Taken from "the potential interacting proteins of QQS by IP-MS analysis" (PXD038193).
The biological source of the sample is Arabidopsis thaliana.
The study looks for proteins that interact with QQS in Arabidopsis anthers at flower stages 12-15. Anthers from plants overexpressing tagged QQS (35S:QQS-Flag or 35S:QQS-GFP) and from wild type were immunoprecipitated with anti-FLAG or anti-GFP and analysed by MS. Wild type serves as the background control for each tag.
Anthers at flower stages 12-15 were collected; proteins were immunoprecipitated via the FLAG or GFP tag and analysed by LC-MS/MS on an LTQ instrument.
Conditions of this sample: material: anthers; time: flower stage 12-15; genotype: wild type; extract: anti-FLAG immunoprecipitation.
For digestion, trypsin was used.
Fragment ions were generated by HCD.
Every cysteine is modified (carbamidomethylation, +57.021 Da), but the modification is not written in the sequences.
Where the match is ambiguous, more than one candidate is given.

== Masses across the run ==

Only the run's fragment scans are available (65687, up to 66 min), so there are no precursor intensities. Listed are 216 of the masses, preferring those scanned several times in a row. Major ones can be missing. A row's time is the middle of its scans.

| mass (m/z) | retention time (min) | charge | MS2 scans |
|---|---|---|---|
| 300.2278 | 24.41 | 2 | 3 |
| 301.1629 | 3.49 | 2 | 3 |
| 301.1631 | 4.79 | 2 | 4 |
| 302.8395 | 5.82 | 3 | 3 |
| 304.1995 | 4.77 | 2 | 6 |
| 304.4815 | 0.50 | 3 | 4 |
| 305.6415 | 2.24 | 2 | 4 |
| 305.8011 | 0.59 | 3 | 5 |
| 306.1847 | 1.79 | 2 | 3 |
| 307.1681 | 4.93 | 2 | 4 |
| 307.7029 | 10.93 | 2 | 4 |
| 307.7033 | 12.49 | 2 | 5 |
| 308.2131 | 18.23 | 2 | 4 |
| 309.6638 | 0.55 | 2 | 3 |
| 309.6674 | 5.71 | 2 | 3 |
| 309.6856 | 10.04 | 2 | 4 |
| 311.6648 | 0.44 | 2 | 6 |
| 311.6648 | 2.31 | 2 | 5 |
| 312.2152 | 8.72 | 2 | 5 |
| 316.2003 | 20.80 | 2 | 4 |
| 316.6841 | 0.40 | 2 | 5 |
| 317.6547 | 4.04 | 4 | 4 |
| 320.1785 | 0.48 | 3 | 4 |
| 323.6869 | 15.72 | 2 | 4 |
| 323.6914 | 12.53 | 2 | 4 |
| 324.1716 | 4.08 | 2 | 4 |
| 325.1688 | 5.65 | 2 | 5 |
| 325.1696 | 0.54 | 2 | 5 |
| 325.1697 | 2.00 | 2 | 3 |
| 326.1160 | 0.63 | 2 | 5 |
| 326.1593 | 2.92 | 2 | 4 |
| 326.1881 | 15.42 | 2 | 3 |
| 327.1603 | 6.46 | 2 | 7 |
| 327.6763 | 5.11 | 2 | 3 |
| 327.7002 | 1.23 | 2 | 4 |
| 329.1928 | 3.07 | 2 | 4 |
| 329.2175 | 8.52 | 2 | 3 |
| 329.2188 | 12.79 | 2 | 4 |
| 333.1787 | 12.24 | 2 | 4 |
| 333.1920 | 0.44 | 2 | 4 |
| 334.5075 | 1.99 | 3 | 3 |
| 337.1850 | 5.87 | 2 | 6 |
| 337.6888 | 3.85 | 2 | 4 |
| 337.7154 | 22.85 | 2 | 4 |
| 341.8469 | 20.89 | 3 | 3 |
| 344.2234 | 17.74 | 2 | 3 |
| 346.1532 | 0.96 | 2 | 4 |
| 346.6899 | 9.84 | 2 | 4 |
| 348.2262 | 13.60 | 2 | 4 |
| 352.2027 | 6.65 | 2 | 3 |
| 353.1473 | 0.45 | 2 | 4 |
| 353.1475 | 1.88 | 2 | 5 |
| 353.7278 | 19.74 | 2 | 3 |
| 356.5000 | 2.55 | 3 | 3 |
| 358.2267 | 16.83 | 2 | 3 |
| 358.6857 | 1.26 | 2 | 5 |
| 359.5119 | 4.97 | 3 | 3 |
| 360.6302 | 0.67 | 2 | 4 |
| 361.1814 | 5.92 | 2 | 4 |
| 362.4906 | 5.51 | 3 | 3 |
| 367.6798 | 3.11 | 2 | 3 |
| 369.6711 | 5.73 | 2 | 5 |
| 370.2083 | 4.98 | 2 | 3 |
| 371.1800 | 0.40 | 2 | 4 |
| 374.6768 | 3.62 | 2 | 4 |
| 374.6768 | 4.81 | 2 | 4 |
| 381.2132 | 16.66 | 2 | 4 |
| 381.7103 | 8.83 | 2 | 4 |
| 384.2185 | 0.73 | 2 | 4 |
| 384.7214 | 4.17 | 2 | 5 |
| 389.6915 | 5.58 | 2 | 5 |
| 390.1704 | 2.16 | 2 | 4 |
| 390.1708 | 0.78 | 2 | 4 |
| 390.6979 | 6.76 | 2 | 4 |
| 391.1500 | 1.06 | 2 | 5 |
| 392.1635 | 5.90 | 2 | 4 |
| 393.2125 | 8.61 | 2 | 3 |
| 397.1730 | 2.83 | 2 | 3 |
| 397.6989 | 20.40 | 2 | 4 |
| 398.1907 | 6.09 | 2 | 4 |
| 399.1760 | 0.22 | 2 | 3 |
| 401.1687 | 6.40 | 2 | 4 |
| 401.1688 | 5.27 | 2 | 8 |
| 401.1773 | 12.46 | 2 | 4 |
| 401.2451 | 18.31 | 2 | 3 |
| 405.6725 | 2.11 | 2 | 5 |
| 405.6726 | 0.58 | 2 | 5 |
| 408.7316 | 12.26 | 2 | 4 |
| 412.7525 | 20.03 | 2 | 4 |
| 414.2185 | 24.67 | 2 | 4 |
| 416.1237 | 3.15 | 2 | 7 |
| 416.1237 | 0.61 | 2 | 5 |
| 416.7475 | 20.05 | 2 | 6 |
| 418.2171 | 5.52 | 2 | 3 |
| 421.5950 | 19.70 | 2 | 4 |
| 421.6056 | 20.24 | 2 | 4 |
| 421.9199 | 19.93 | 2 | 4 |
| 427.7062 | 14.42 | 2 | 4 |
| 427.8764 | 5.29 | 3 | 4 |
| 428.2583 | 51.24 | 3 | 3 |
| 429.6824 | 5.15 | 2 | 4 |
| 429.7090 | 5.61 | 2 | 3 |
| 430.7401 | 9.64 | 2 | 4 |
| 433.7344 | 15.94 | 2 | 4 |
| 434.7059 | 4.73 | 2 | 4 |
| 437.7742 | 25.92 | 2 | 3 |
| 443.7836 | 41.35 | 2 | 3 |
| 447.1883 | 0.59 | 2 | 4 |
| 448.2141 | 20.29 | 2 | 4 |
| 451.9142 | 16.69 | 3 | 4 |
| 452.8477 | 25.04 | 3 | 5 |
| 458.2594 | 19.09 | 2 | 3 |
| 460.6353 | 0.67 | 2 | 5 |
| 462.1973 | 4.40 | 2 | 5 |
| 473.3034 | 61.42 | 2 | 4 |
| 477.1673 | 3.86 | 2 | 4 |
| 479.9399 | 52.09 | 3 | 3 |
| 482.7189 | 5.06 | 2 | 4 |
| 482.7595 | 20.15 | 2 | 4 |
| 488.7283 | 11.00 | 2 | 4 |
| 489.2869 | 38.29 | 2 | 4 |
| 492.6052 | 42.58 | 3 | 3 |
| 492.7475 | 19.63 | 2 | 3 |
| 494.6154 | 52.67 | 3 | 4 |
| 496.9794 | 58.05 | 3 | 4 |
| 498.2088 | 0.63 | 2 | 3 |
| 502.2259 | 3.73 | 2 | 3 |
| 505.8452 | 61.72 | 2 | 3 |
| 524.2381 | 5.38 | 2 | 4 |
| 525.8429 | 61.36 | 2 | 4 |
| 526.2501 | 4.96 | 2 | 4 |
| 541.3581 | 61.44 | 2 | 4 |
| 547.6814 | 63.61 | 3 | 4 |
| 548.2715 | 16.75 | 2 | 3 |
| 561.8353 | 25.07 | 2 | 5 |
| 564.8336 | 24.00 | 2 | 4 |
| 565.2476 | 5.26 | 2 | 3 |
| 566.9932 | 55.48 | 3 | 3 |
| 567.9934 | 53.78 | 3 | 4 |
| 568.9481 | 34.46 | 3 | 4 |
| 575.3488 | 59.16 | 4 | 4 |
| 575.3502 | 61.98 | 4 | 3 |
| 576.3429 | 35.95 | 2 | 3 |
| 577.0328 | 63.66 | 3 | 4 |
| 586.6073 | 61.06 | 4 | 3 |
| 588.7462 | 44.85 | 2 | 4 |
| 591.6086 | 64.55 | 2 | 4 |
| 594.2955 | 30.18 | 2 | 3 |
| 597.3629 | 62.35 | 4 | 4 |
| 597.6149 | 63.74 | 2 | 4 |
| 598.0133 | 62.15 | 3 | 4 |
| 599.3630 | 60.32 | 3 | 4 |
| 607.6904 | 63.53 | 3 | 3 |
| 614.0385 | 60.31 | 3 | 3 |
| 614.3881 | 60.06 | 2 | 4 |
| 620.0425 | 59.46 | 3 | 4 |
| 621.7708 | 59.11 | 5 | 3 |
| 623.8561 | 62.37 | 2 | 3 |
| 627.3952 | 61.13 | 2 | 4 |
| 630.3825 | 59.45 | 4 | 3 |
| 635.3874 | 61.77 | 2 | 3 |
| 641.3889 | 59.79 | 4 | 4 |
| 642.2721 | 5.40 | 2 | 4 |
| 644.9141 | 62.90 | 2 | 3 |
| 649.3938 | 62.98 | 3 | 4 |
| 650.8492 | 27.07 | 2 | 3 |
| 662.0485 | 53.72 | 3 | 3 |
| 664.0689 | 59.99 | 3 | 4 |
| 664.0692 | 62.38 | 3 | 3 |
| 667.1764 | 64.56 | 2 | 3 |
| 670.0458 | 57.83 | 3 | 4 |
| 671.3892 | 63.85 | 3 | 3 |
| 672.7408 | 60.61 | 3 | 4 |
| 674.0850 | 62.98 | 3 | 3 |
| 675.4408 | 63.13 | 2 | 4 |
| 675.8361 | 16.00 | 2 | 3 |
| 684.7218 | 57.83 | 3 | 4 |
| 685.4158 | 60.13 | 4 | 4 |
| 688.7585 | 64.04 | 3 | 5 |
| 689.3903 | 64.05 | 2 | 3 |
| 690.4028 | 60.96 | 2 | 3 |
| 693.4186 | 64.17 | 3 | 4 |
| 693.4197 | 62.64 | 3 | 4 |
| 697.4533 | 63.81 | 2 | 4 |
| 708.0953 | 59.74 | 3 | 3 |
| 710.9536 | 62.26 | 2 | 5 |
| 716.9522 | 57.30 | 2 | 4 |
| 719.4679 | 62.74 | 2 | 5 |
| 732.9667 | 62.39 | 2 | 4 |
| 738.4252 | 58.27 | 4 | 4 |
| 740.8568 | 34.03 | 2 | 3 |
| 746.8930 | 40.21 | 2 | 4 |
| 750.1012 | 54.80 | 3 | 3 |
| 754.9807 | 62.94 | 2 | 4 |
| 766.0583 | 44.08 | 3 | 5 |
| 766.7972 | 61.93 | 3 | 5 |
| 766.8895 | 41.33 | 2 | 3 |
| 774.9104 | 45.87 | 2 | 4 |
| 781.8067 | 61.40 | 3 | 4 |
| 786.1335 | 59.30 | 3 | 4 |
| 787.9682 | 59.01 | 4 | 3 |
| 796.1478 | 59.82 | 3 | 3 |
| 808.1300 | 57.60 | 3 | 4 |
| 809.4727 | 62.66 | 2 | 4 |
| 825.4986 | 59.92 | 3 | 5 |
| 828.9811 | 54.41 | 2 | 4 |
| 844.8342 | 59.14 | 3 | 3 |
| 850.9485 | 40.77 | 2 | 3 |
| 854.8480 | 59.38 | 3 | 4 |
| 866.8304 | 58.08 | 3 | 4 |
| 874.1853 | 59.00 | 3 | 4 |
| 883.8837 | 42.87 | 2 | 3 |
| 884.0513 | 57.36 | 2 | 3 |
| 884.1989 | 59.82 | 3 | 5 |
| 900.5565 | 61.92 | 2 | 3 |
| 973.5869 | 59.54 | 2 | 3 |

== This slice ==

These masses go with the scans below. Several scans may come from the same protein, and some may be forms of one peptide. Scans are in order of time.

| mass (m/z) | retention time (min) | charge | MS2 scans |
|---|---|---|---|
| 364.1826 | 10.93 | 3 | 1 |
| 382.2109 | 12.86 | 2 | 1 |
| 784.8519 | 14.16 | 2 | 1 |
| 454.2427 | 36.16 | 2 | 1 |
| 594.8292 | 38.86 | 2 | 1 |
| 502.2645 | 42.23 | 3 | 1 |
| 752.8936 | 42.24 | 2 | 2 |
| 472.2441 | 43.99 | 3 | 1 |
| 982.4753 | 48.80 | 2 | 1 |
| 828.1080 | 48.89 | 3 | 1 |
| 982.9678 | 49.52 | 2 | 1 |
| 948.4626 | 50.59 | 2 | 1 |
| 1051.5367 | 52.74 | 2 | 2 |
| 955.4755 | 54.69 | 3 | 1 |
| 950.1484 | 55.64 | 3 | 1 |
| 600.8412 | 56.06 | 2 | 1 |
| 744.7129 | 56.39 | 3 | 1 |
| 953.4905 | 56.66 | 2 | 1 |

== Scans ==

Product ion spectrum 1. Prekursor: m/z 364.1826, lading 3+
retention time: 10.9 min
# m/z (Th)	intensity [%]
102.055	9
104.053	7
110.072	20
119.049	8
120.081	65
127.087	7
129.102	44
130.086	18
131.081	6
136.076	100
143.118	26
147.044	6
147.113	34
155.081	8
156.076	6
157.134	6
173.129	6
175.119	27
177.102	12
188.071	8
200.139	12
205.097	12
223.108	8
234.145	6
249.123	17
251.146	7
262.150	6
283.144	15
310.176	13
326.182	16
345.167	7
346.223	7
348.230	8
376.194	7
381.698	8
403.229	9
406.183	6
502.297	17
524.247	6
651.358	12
Fragment ions: [(147.113, "y1 +K"), (651.358, "y6"), (326.182, "y6^2"), (129.102, "y1-H2O"), (130.086, "y1-NH3"), (381.698, "y7-H2O^2"), (283.144, "a2"), (127.087, "internal PG-CO"), (155.081, "internal PG"), (406.183, "internal PGNH"), (102.055, "immonium E"), (110.072, "immonium H"), (120.081, "immonium F"), (136.076, "immonium Y")]
Top candidate: YFEPGNHVK
Confidence: 90%

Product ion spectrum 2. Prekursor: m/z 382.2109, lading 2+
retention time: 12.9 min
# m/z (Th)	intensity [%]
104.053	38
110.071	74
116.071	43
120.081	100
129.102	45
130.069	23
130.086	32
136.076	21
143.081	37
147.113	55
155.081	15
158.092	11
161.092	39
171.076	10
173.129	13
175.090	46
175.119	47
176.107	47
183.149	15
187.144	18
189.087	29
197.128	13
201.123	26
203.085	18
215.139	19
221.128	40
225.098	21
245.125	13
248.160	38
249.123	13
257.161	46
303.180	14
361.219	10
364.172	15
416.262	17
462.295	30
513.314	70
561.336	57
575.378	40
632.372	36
Fragment ions: [(175.119, "y1 +R"), (361.219, "y3 +VS"), (561.336, "y5 +SL"), (632.372, "y6 +A"), (203.085, "b2 +MA"), (158.092, "y1-NH3"), (245.125, "y2-NH3"), (175.090, "a2"), (104.053, "immonium M")]
Top candidate: MASLVSR
Confidence: 90%

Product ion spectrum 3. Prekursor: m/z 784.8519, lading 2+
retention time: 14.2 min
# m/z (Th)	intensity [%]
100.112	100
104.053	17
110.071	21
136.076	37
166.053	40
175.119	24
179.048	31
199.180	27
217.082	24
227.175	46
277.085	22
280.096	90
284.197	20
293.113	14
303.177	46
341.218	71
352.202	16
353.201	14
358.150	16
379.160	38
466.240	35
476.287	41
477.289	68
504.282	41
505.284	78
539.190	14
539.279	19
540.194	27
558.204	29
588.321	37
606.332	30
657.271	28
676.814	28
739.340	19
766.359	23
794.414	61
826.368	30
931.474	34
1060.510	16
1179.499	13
Fragment ions: [(175.119, "y1 +R"), (303.177, "y2 +Q"), (794.414, "y7"), (931.474, "y8 +H"), (466.240, "y8^2"), (1060.510, "y9 +E"), (676.814, "y11^2 +YE"), (217.082, "b2 +SE"), (379.160, "internal GASY"), (110.071, "immonium H"), (136.076, "immonium Y")]
Top candidate: SEYEEHGASYIQR
Confidence: 99%

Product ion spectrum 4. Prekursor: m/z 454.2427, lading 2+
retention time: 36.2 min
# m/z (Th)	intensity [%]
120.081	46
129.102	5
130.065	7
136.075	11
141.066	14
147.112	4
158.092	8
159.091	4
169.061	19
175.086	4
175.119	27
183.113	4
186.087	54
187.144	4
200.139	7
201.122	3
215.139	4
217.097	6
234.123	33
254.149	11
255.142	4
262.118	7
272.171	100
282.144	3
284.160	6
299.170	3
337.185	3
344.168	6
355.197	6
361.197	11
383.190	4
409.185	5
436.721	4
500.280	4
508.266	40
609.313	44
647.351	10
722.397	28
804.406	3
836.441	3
Fragment ions: [(175.119, "y1 +R"), (361.197, "y2 +W"), (508.266, "y3 +F"), (609.313, "y4 +T"), (722.397, "y5 +L"), (836.441, "y6 +N"), (186.087, "b2 +AN"), (299.170, "b3 +L"), (344.168, "y2-NH3"), (169.061, "b2-NH3"), (282.144, "b3-NH3"), (383.190, "b4-NH3"), (158.092, "a2"), (187.144, "internal LT-CO"), (215.139, "internal LT"), (120.081, "immonium F"), (159.091, "immonium W")]
Top candidate: ANLTFWR
Confidence: 99%

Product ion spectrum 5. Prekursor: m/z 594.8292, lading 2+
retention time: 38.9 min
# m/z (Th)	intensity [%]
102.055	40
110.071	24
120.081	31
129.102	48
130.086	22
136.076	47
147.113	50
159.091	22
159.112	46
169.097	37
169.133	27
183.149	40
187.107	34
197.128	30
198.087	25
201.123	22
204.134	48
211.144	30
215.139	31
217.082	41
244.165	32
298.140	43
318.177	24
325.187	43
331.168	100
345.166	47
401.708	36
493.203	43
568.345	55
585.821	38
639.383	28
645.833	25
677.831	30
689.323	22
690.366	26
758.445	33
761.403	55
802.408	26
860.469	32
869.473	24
Fragment ions: [(147.113, "y1 +K"), (690.366, "y6"), (761.403, "y7 +A"), (860.469, "y8 +V"), (129.102, "y1-H2O"), (130.086, "y1-NH3"), (198.087, "b2-H2O"), (585.821, "prec-H2O^2"), (102.055, "immonium E")]
Top candidate: QSIVADIESVK
Confidence: 85%
Alternative assignments: another sequence or form (15%)

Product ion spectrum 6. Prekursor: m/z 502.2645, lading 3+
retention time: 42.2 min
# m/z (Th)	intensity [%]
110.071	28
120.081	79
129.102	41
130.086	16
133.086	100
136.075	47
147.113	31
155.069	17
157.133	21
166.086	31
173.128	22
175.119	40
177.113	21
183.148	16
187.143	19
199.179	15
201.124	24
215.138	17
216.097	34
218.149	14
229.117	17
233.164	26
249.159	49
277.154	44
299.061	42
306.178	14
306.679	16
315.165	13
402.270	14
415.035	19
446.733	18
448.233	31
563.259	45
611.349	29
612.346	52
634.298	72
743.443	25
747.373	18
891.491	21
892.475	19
Fragment ions: [(175.119, "y1 +R"), (448.233, "y3 +IC"), (563.259, "y4 +D"), (634.298, "y5 +A"), (747.373, "y6 +L"), (216.097, "b2 +TN"), (315.165, "b3 +V")]
Top candidate: TNVAGTLTLADICR
Confidence: 99%

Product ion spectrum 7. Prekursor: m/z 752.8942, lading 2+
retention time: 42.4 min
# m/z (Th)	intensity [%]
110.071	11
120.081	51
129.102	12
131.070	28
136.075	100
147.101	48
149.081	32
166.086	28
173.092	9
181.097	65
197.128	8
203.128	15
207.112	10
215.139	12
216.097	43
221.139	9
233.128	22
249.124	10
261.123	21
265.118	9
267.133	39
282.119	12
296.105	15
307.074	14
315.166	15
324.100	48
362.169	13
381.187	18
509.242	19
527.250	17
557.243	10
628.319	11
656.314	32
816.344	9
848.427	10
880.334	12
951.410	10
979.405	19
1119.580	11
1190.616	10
Fragment ions: [(848.427, "y7"), (1119.580, "y10 +GTL"), (1190.616, "y11 +A"), (216.097, "b2 +TN"), (315.166, "b3 +V"), (527.250, "b6-NH3")]
Top candidate: TNVAGTLTLADICR
Confidence: 90%

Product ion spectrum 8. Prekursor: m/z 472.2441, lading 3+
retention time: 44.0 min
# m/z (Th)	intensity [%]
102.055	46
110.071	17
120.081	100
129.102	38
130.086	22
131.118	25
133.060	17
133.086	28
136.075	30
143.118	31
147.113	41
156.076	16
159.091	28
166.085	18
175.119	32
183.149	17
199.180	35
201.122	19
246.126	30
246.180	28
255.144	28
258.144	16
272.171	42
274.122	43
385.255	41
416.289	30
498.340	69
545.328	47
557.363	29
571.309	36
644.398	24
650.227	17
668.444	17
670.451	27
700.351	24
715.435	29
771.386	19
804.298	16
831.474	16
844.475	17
Fragment ions: [(175.119, "y1 +R"), (272.171, "y2 +P"), (385.255, "y3 +L"), (498.340, "y4 +L"), (668.444, "y6 +GL"), (571.309, "y10^2"), (274.122, "b2 +CL"), (650.227, "b5 +CTD"), (804.298, "b7 +PG"), (255.144, "y2-NH3"), (246.126, "a2")]
Top candidate: CLCTDPGLLLPR
Confidence: 99%

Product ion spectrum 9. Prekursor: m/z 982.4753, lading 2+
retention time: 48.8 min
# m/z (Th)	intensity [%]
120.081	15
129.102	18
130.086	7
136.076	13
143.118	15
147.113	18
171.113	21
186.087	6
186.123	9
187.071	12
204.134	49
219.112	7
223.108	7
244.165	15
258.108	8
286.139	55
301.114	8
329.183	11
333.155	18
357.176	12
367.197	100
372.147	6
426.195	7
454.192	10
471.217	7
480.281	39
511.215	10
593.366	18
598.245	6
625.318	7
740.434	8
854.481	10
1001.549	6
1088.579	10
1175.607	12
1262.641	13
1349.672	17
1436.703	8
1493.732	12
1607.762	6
Fragment ions: [(147.113, "y1 +K"), (204.134, "y2 +G"), (367.197, "y3 +Y"), (480.281, "y4 +I"), (593.366, "y5 +L"), (740.434, "y6 +F"), (854.481, "y7 +N"), (1001.549, "y8 +F"), (1088.579, "y9 +S"), (1175.607, "y10 +S"), (1262.641, "y11 +S"), (1349.672, "y12 +S"), (1436.703, "y13 +S"), (1493.732, "y14 +G"), (1607.762, "y15 +N"), (171.113, "b2 +VA"), (286.139, "b3 +D"), (357.176, "b4 +A"), (471.217, "b5 +N"), (129.102, "y1-H2O"), (130.086, "y1-NH3"), (186.123, "y2-H2O"), (454.192, "b5-NH3"), (511.215, "b6-NH3"), (598.245, "b7-NH3"), (143.118, "a2"), (329.183, "a4"), (186.087, "internal AN"), (187.071, "internal AD"), (258.108, "internal ADA"), (301.114, "internal DAN"), (120.081, "immonium F"), (136.076, "immonium Y")]
Top candidate: VADANGSSSSSFNFLIYGK
Confidence: 99%

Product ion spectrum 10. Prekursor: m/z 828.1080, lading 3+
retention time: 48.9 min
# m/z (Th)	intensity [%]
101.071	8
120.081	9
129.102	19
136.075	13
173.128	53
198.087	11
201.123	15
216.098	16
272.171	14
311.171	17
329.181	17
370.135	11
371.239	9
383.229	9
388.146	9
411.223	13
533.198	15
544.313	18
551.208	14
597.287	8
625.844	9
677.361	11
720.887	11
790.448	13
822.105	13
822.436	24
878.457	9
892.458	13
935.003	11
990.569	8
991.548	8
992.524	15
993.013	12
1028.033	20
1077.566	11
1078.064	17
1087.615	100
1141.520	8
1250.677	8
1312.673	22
Fragment ions: [(892.458, "y9"), (1312.673, "y13"), (720.887, "y14^2 +K"), (878.457, "y17^2 +ESV"), (935.003, "y18^2 +I"), (1028.033, "y20^2 +AD"), (1077.566, "y21^2 +V"), (216.098, "b2 +QS"), (329.181, "b3 +I"), (198.087, "b2-H2O"), (311.171, "b3-H2O"), (411.223, "b4-NH3"), (597.287, "b6-NH3"), (101.071, "a1"), (822.105, "prec-H2O^3"), (822.436, "prec-NH3^3"), (173.128, "internal SI-CO"), (201.123, "internal SI"), (120.081, "immonium F"), (1078.064, "y21^2 13C")]
Top candidate: QSIVADIESVKPSHVFNAAGVTGR
Confidence: 90%

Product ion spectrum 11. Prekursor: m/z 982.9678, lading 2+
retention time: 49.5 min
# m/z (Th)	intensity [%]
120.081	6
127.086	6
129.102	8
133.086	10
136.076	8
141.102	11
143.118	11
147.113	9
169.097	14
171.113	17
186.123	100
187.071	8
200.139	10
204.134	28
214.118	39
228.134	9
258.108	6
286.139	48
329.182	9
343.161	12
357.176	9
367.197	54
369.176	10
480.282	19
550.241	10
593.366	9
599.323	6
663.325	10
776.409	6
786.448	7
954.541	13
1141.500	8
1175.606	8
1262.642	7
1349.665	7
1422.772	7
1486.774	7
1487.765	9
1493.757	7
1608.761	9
Against scan 9, the neutral mass is about 0.99 Da heavier. The peaks in common include scan 9's y1, y2, y3, y4, y5, y10, y11 and y12. Moved by the same mass: scan 9's y15 to 1608.761.
Fragment ions: [(147.113, "y1 +K"), (204.134, "y2 +G"), (367.197, "y3 +Y"), (480.282, "y4 +I"), (593.366, "y5 +L"), (1175.606, "y10"), (1262.642, "y11 +S"), (1349.665, "y12 +S"), (1608.761, "y15 +N(deam)GS"), (171.113, "b2 +VA"), (286.139, "b3 +D"), (357.176, "b4 +A"), (129.102, "y1-H2O"), (186.123, "y2-H2O"), (143.118, "a2"), (329.182, "a4"), (187.071, "internal AD"), (258.108, "internal ADA"), (120.081, "immonium F"), (136.076, "immonium Y")]
Top candidate: VADAN(deam)GSSSSSFNFLIYGK
Confidence: 95%

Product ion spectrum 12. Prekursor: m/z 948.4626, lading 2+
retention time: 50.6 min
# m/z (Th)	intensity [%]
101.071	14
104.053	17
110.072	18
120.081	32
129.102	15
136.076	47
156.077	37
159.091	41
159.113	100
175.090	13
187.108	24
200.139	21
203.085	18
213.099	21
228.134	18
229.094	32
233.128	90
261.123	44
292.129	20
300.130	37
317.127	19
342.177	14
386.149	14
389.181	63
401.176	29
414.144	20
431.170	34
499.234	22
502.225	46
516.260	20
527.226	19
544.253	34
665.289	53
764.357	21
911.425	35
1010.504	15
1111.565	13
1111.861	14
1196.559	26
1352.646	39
Fragment ions: [(156.077, "y1 +H"), (213.099, "y2 +G"), (300.130, "y3 +S"), (401.176, "y4 +T"), (502.225, "y5 +T"), (665.289, "y6 +Y"), (764.357, "y7 +V"), (911.425, "y8 +F"), (1196.559, "y11 +DAV"), (1352.646, "y13 +GV"), (203.085, "b2 +MA"), (317.127, "b3 +N"), (431.170, "b4 +N"), (544.253, "b5 +L"), (414.144, "b4-NH3"), (527.226, "b5-NH3"), (175.090, "a2"), (516.260, "a5"), (200.139, "internal NL-CO"), (228.134, "internal NL"), (229.094, "internal NN"), (342.177, "internal NNL"), (104.053, "immonium M"), (110.072, "immonium H"), (120.081, "immonium F"), (136.076, "immonium Y")]
Top candidate: MANNLGVDAVFVYTTSGH
Confidence: 90%

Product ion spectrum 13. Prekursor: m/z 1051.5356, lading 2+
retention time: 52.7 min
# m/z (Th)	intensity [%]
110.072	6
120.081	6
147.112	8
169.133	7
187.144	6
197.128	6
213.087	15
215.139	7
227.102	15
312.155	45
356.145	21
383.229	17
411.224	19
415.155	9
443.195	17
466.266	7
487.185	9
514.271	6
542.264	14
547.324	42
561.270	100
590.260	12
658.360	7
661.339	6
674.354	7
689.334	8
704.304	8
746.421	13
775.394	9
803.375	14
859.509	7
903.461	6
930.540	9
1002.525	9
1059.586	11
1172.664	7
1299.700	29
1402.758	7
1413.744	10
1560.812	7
Fragment ions: [(147.112, "y1 +K"), (561.270, "y5"), (674.354, "y6 +I"), (775.394, "y7 +T"), (903.461, "y8 +Q"), (1002.525, "y9 +V"), (1299.700, "y12 +PSI"), (1413.744, "y13 +N"), (1560.812, "y14 +F"), (197.128, "b2 +VP"), (312.155, "b3 +D"), (411.224, "b4 +V"), (542.264, "b5 +M"), (689.334, "b6 +F"), (803.375, "b7 +N"), (169.133, "a2"), (383.229, "a4"), (514.271, "a5"), (661.339, "a6"), (187.144, "internal TI-CO"), (213.087, "internal PD"), (215.139, "internal TI"), (443.195, "internal PDVM"), (590.260, "internal PDVMF"), (704.304, "internal PDVMFN"), (120.081, "immonium F")]
Top candidate: VPDVMFNPSIVQTIPGMEK
Confidence: 99%

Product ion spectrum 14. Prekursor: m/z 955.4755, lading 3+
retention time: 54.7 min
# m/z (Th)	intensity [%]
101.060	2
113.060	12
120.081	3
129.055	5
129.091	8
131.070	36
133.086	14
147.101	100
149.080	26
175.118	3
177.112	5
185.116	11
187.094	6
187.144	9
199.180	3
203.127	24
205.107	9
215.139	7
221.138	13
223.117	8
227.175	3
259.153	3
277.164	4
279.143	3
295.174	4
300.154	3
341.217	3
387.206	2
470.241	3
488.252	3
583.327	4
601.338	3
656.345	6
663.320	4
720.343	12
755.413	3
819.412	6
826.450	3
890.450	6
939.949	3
Fragment ions: [(175.118, "y1 +R"), (663.320, "y6"), (720.343, "y7 +G"), (819.412, "y8 +V"), (890.450, "y9 +A"), (227.175, "b2 +LI"), (387.206, "b3 +C"), (488.252, "b4 +T"), (601.338, "b5 +I"), (755.413, "b7 +GP"), (826.450, "b8 +A"), (656.345, "y7-CH4SO"), (470.241, "b4-H2O"), (583.327, "b5-H2O"), (199.180, "a2"), (120.081, "immonium F")]
Top candidate: LICTIGPATCGFEQLEALAVGGM(ox)NVAR
Confidence: 90%

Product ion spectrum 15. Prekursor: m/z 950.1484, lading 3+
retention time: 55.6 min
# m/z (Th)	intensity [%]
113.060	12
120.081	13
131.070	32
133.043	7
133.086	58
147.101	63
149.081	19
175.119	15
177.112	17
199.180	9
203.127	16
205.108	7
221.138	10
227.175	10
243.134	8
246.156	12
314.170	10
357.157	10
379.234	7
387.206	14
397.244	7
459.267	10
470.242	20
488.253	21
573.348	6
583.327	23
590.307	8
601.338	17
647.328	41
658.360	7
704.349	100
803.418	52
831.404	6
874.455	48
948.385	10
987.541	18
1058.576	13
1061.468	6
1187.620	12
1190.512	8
Compared with scan 14, the neutral mass is about 15.98 Da lighter. Recurring here: scan 14's b2, b3, b4, b5 and y1. Shifted by that mass: scan 14's y6 to 647.328, y7 to 704.349, y8 to 803.418, y9 to 874.455.
Fragment ions: [(175.119, "y1 +R"), (246.156, "y2 +A"), (459.267, "y4 +NV"), (590.307, "y5 +M"), (647.328, "y6 +G"), (704.349, "y7 +G"), (803.418, "y8 +V"), (874.455, "y9 +A"), (987.541, "y10 +L"), (1058.576, "y11 +A"), (1187.620, "y12 +E"), (227.175, "b2 +LI"), (387.206, "b3 +C"), (488.253, "b4 +T"), (601.338, "b5 +I"), (658.360, "b6 +G"), (470.242, "b4-H2O"), (583.327, "b5-H2O"), (199.180, "a2"), (243.134, "internal LE"), (314.170, "internal LEA"), (120.081, "immonium F"), (133.043, "immonium C(cam)")]
Top candidate: LICTIGPATCGFEQLEALAVGGMNVAR
Confidence: 99%

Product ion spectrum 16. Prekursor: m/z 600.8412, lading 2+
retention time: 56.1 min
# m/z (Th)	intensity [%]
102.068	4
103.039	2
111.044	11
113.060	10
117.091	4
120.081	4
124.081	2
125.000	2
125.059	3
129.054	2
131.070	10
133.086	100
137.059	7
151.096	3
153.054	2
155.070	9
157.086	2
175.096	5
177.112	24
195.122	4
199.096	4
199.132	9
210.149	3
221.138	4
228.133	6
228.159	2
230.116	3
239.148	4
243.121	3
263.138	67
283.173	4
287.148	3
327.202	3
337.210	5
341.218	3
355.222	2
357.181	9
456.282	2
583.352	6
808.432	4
Fragment ions: [(263.138, "y2 +PF"), (228.133, "b2 +LN"), (341.218, "b3 +L"), (808.432, "b7-NH3"), (120.081, "immonium F")]
Top candidate: LNLQWGLIPF
Confidence: 25%
Alternative assignments: another sequence or form (75%)

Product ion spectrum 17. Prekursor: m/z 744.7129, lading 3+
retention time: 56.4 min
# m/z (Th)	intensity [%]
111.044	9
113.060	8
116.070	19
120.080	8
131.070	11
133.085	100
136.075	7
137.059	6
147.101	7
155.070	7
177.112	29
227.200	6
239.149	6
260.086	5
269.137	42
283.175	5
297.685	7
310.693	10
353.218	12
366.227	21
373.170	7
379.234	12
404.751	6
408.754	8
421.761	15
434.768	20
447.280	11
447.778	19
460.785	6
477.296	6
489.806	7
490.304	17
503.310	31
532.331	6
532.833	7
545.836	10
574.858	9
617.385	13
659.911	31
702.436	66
Fragment ions: [(116.070, "y1 +P"), (260.086, "b3 +SGD"), (373.170, "b4 +L")]
Top candidate: SGDLVIAVSDM(ox)LQSIQVMNVP
Confidence: 35%
Alternative assignments: SGDLVIAVSDMLQSIQVM(ox)NVP (20%); another sequence or form (45%)

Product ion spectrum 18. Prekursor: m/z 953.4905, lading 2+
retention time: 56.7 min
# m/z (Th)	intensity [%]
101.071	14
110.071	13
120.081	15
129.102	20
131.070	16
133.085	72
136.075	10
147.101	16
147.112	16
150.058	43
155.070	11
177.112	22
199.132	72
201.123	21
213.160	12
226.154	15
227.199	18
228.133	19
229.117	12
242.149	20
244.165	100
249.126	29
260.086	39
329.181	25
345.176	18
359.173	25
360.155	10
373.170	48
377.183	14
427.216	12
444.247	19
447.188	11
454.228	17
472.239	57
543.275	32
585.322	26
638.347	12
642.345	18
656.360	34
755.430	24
Fragment ions: [(150.058, "y1 +M"), (249.126, "y2 +V"), (377.183, "y3 +Q"), (260.086, "b3 +SGD"), (373.170, "b4 +L"), (472.239, "b5 +V"), (585.322, "b6 +I"), (656.360, "b7 +A"), (755.430, "b8 +V"), (359.173, "y3-H2O"), (360.155, "y3-NH3"), (454.228, "b5-H2O"), (638.347, "b7-H2O"), (345.176, "a4"), (444.247, "a5"), (329.181, "internal LQS"), (447.188, "internal SDML"), (101.071, "immonium Q")]
Top candidate: SGDLVIAVSDMLQSIQVM
Confidence: 99%

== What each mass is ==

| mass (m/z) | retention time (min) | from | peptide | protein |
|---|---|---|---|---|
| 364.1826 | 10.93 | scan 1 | YFEPGNHVK | At4g08350 |
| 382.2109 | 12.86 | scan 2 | MASLVSR | PKP1 |
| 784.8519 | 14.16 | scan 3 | SEYEEHGASYIQR | ARP4 |
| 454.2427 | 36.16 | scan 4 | ANLTFWR | PKP1 |
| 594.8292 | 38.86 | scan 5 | QSIVADIESVK | NRS/ER |
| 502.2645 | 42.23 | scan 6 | TNVAGTLTLADICR | NRS/ER |
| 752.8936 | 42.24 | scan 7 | TNVAGTLTLADICR | NRS/ER |
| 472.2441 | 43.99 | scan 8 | CLCTDPGLLLPR | PKP1 |
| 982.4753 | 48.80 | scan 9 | VADANGSSSSSFNFLIYGK | NRS/ER |
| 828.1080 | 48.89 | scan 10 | QSIVADIESVKPSHVFNAAGVTGR | NRS/ER |
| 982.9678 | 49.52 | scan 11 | VADAN(deam)GSSSSSFNFLIYGK | NRS/ER |
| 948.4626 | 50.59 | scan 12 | MANNLGVDAVFVYTTSGH | PKP1 |
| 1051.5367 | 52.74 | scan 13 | VPDVMFNPSIVQTIPGMEK | ARP4 |
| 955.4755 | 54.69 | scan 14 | LICTIGPATCGFEQLEALAVGGM(ox)NVAR | PKP1 |
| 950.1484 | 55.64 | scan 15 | LICTIGPATCGFEQLEALAVGGMNVAR | PKP1 |
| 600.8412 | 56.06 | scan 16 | LNLQWGLIPF (only a guess) | PKP1, if the peptide is right |
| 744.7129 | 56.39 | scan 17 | SGDLVIAVSDM(ox)LQSIQVMNVP (only a guess) | PKP1, if the peptide is right |
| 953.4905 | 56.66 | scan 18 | SGDLVIAVSDMLQSIQVM | PKP1 |

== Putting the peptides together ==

- Scans 2, 4, 8, 12, 14, 15 and 18: 6 peptides of Plastidial pyruvate kinase 1, chloroplastic (PKP1, Q9LIK0). These scans cover residues 121-147, 260-278, 496-520 and 576-593 of its 596 residues. Scans 16 and 17 may belong here too.
- Scans 3 and 13: 2 peptides of Actin-related protein 4 (ARP4, Q84M92). These scans cover residues 308-326 and 426-438 of its 441 residues.
- Scans 5, 6, 7, 9, 10 and 11: 4 peptides of Bifunctional dTDP-4-dehydrorhamnose 3,5-epimerase/dTDP-4-dehydrorhamnose reductase (NRS/ER, Q9LQ04). These scans cover residues 2-20, 50-73 and 89-102 of its 301 residues.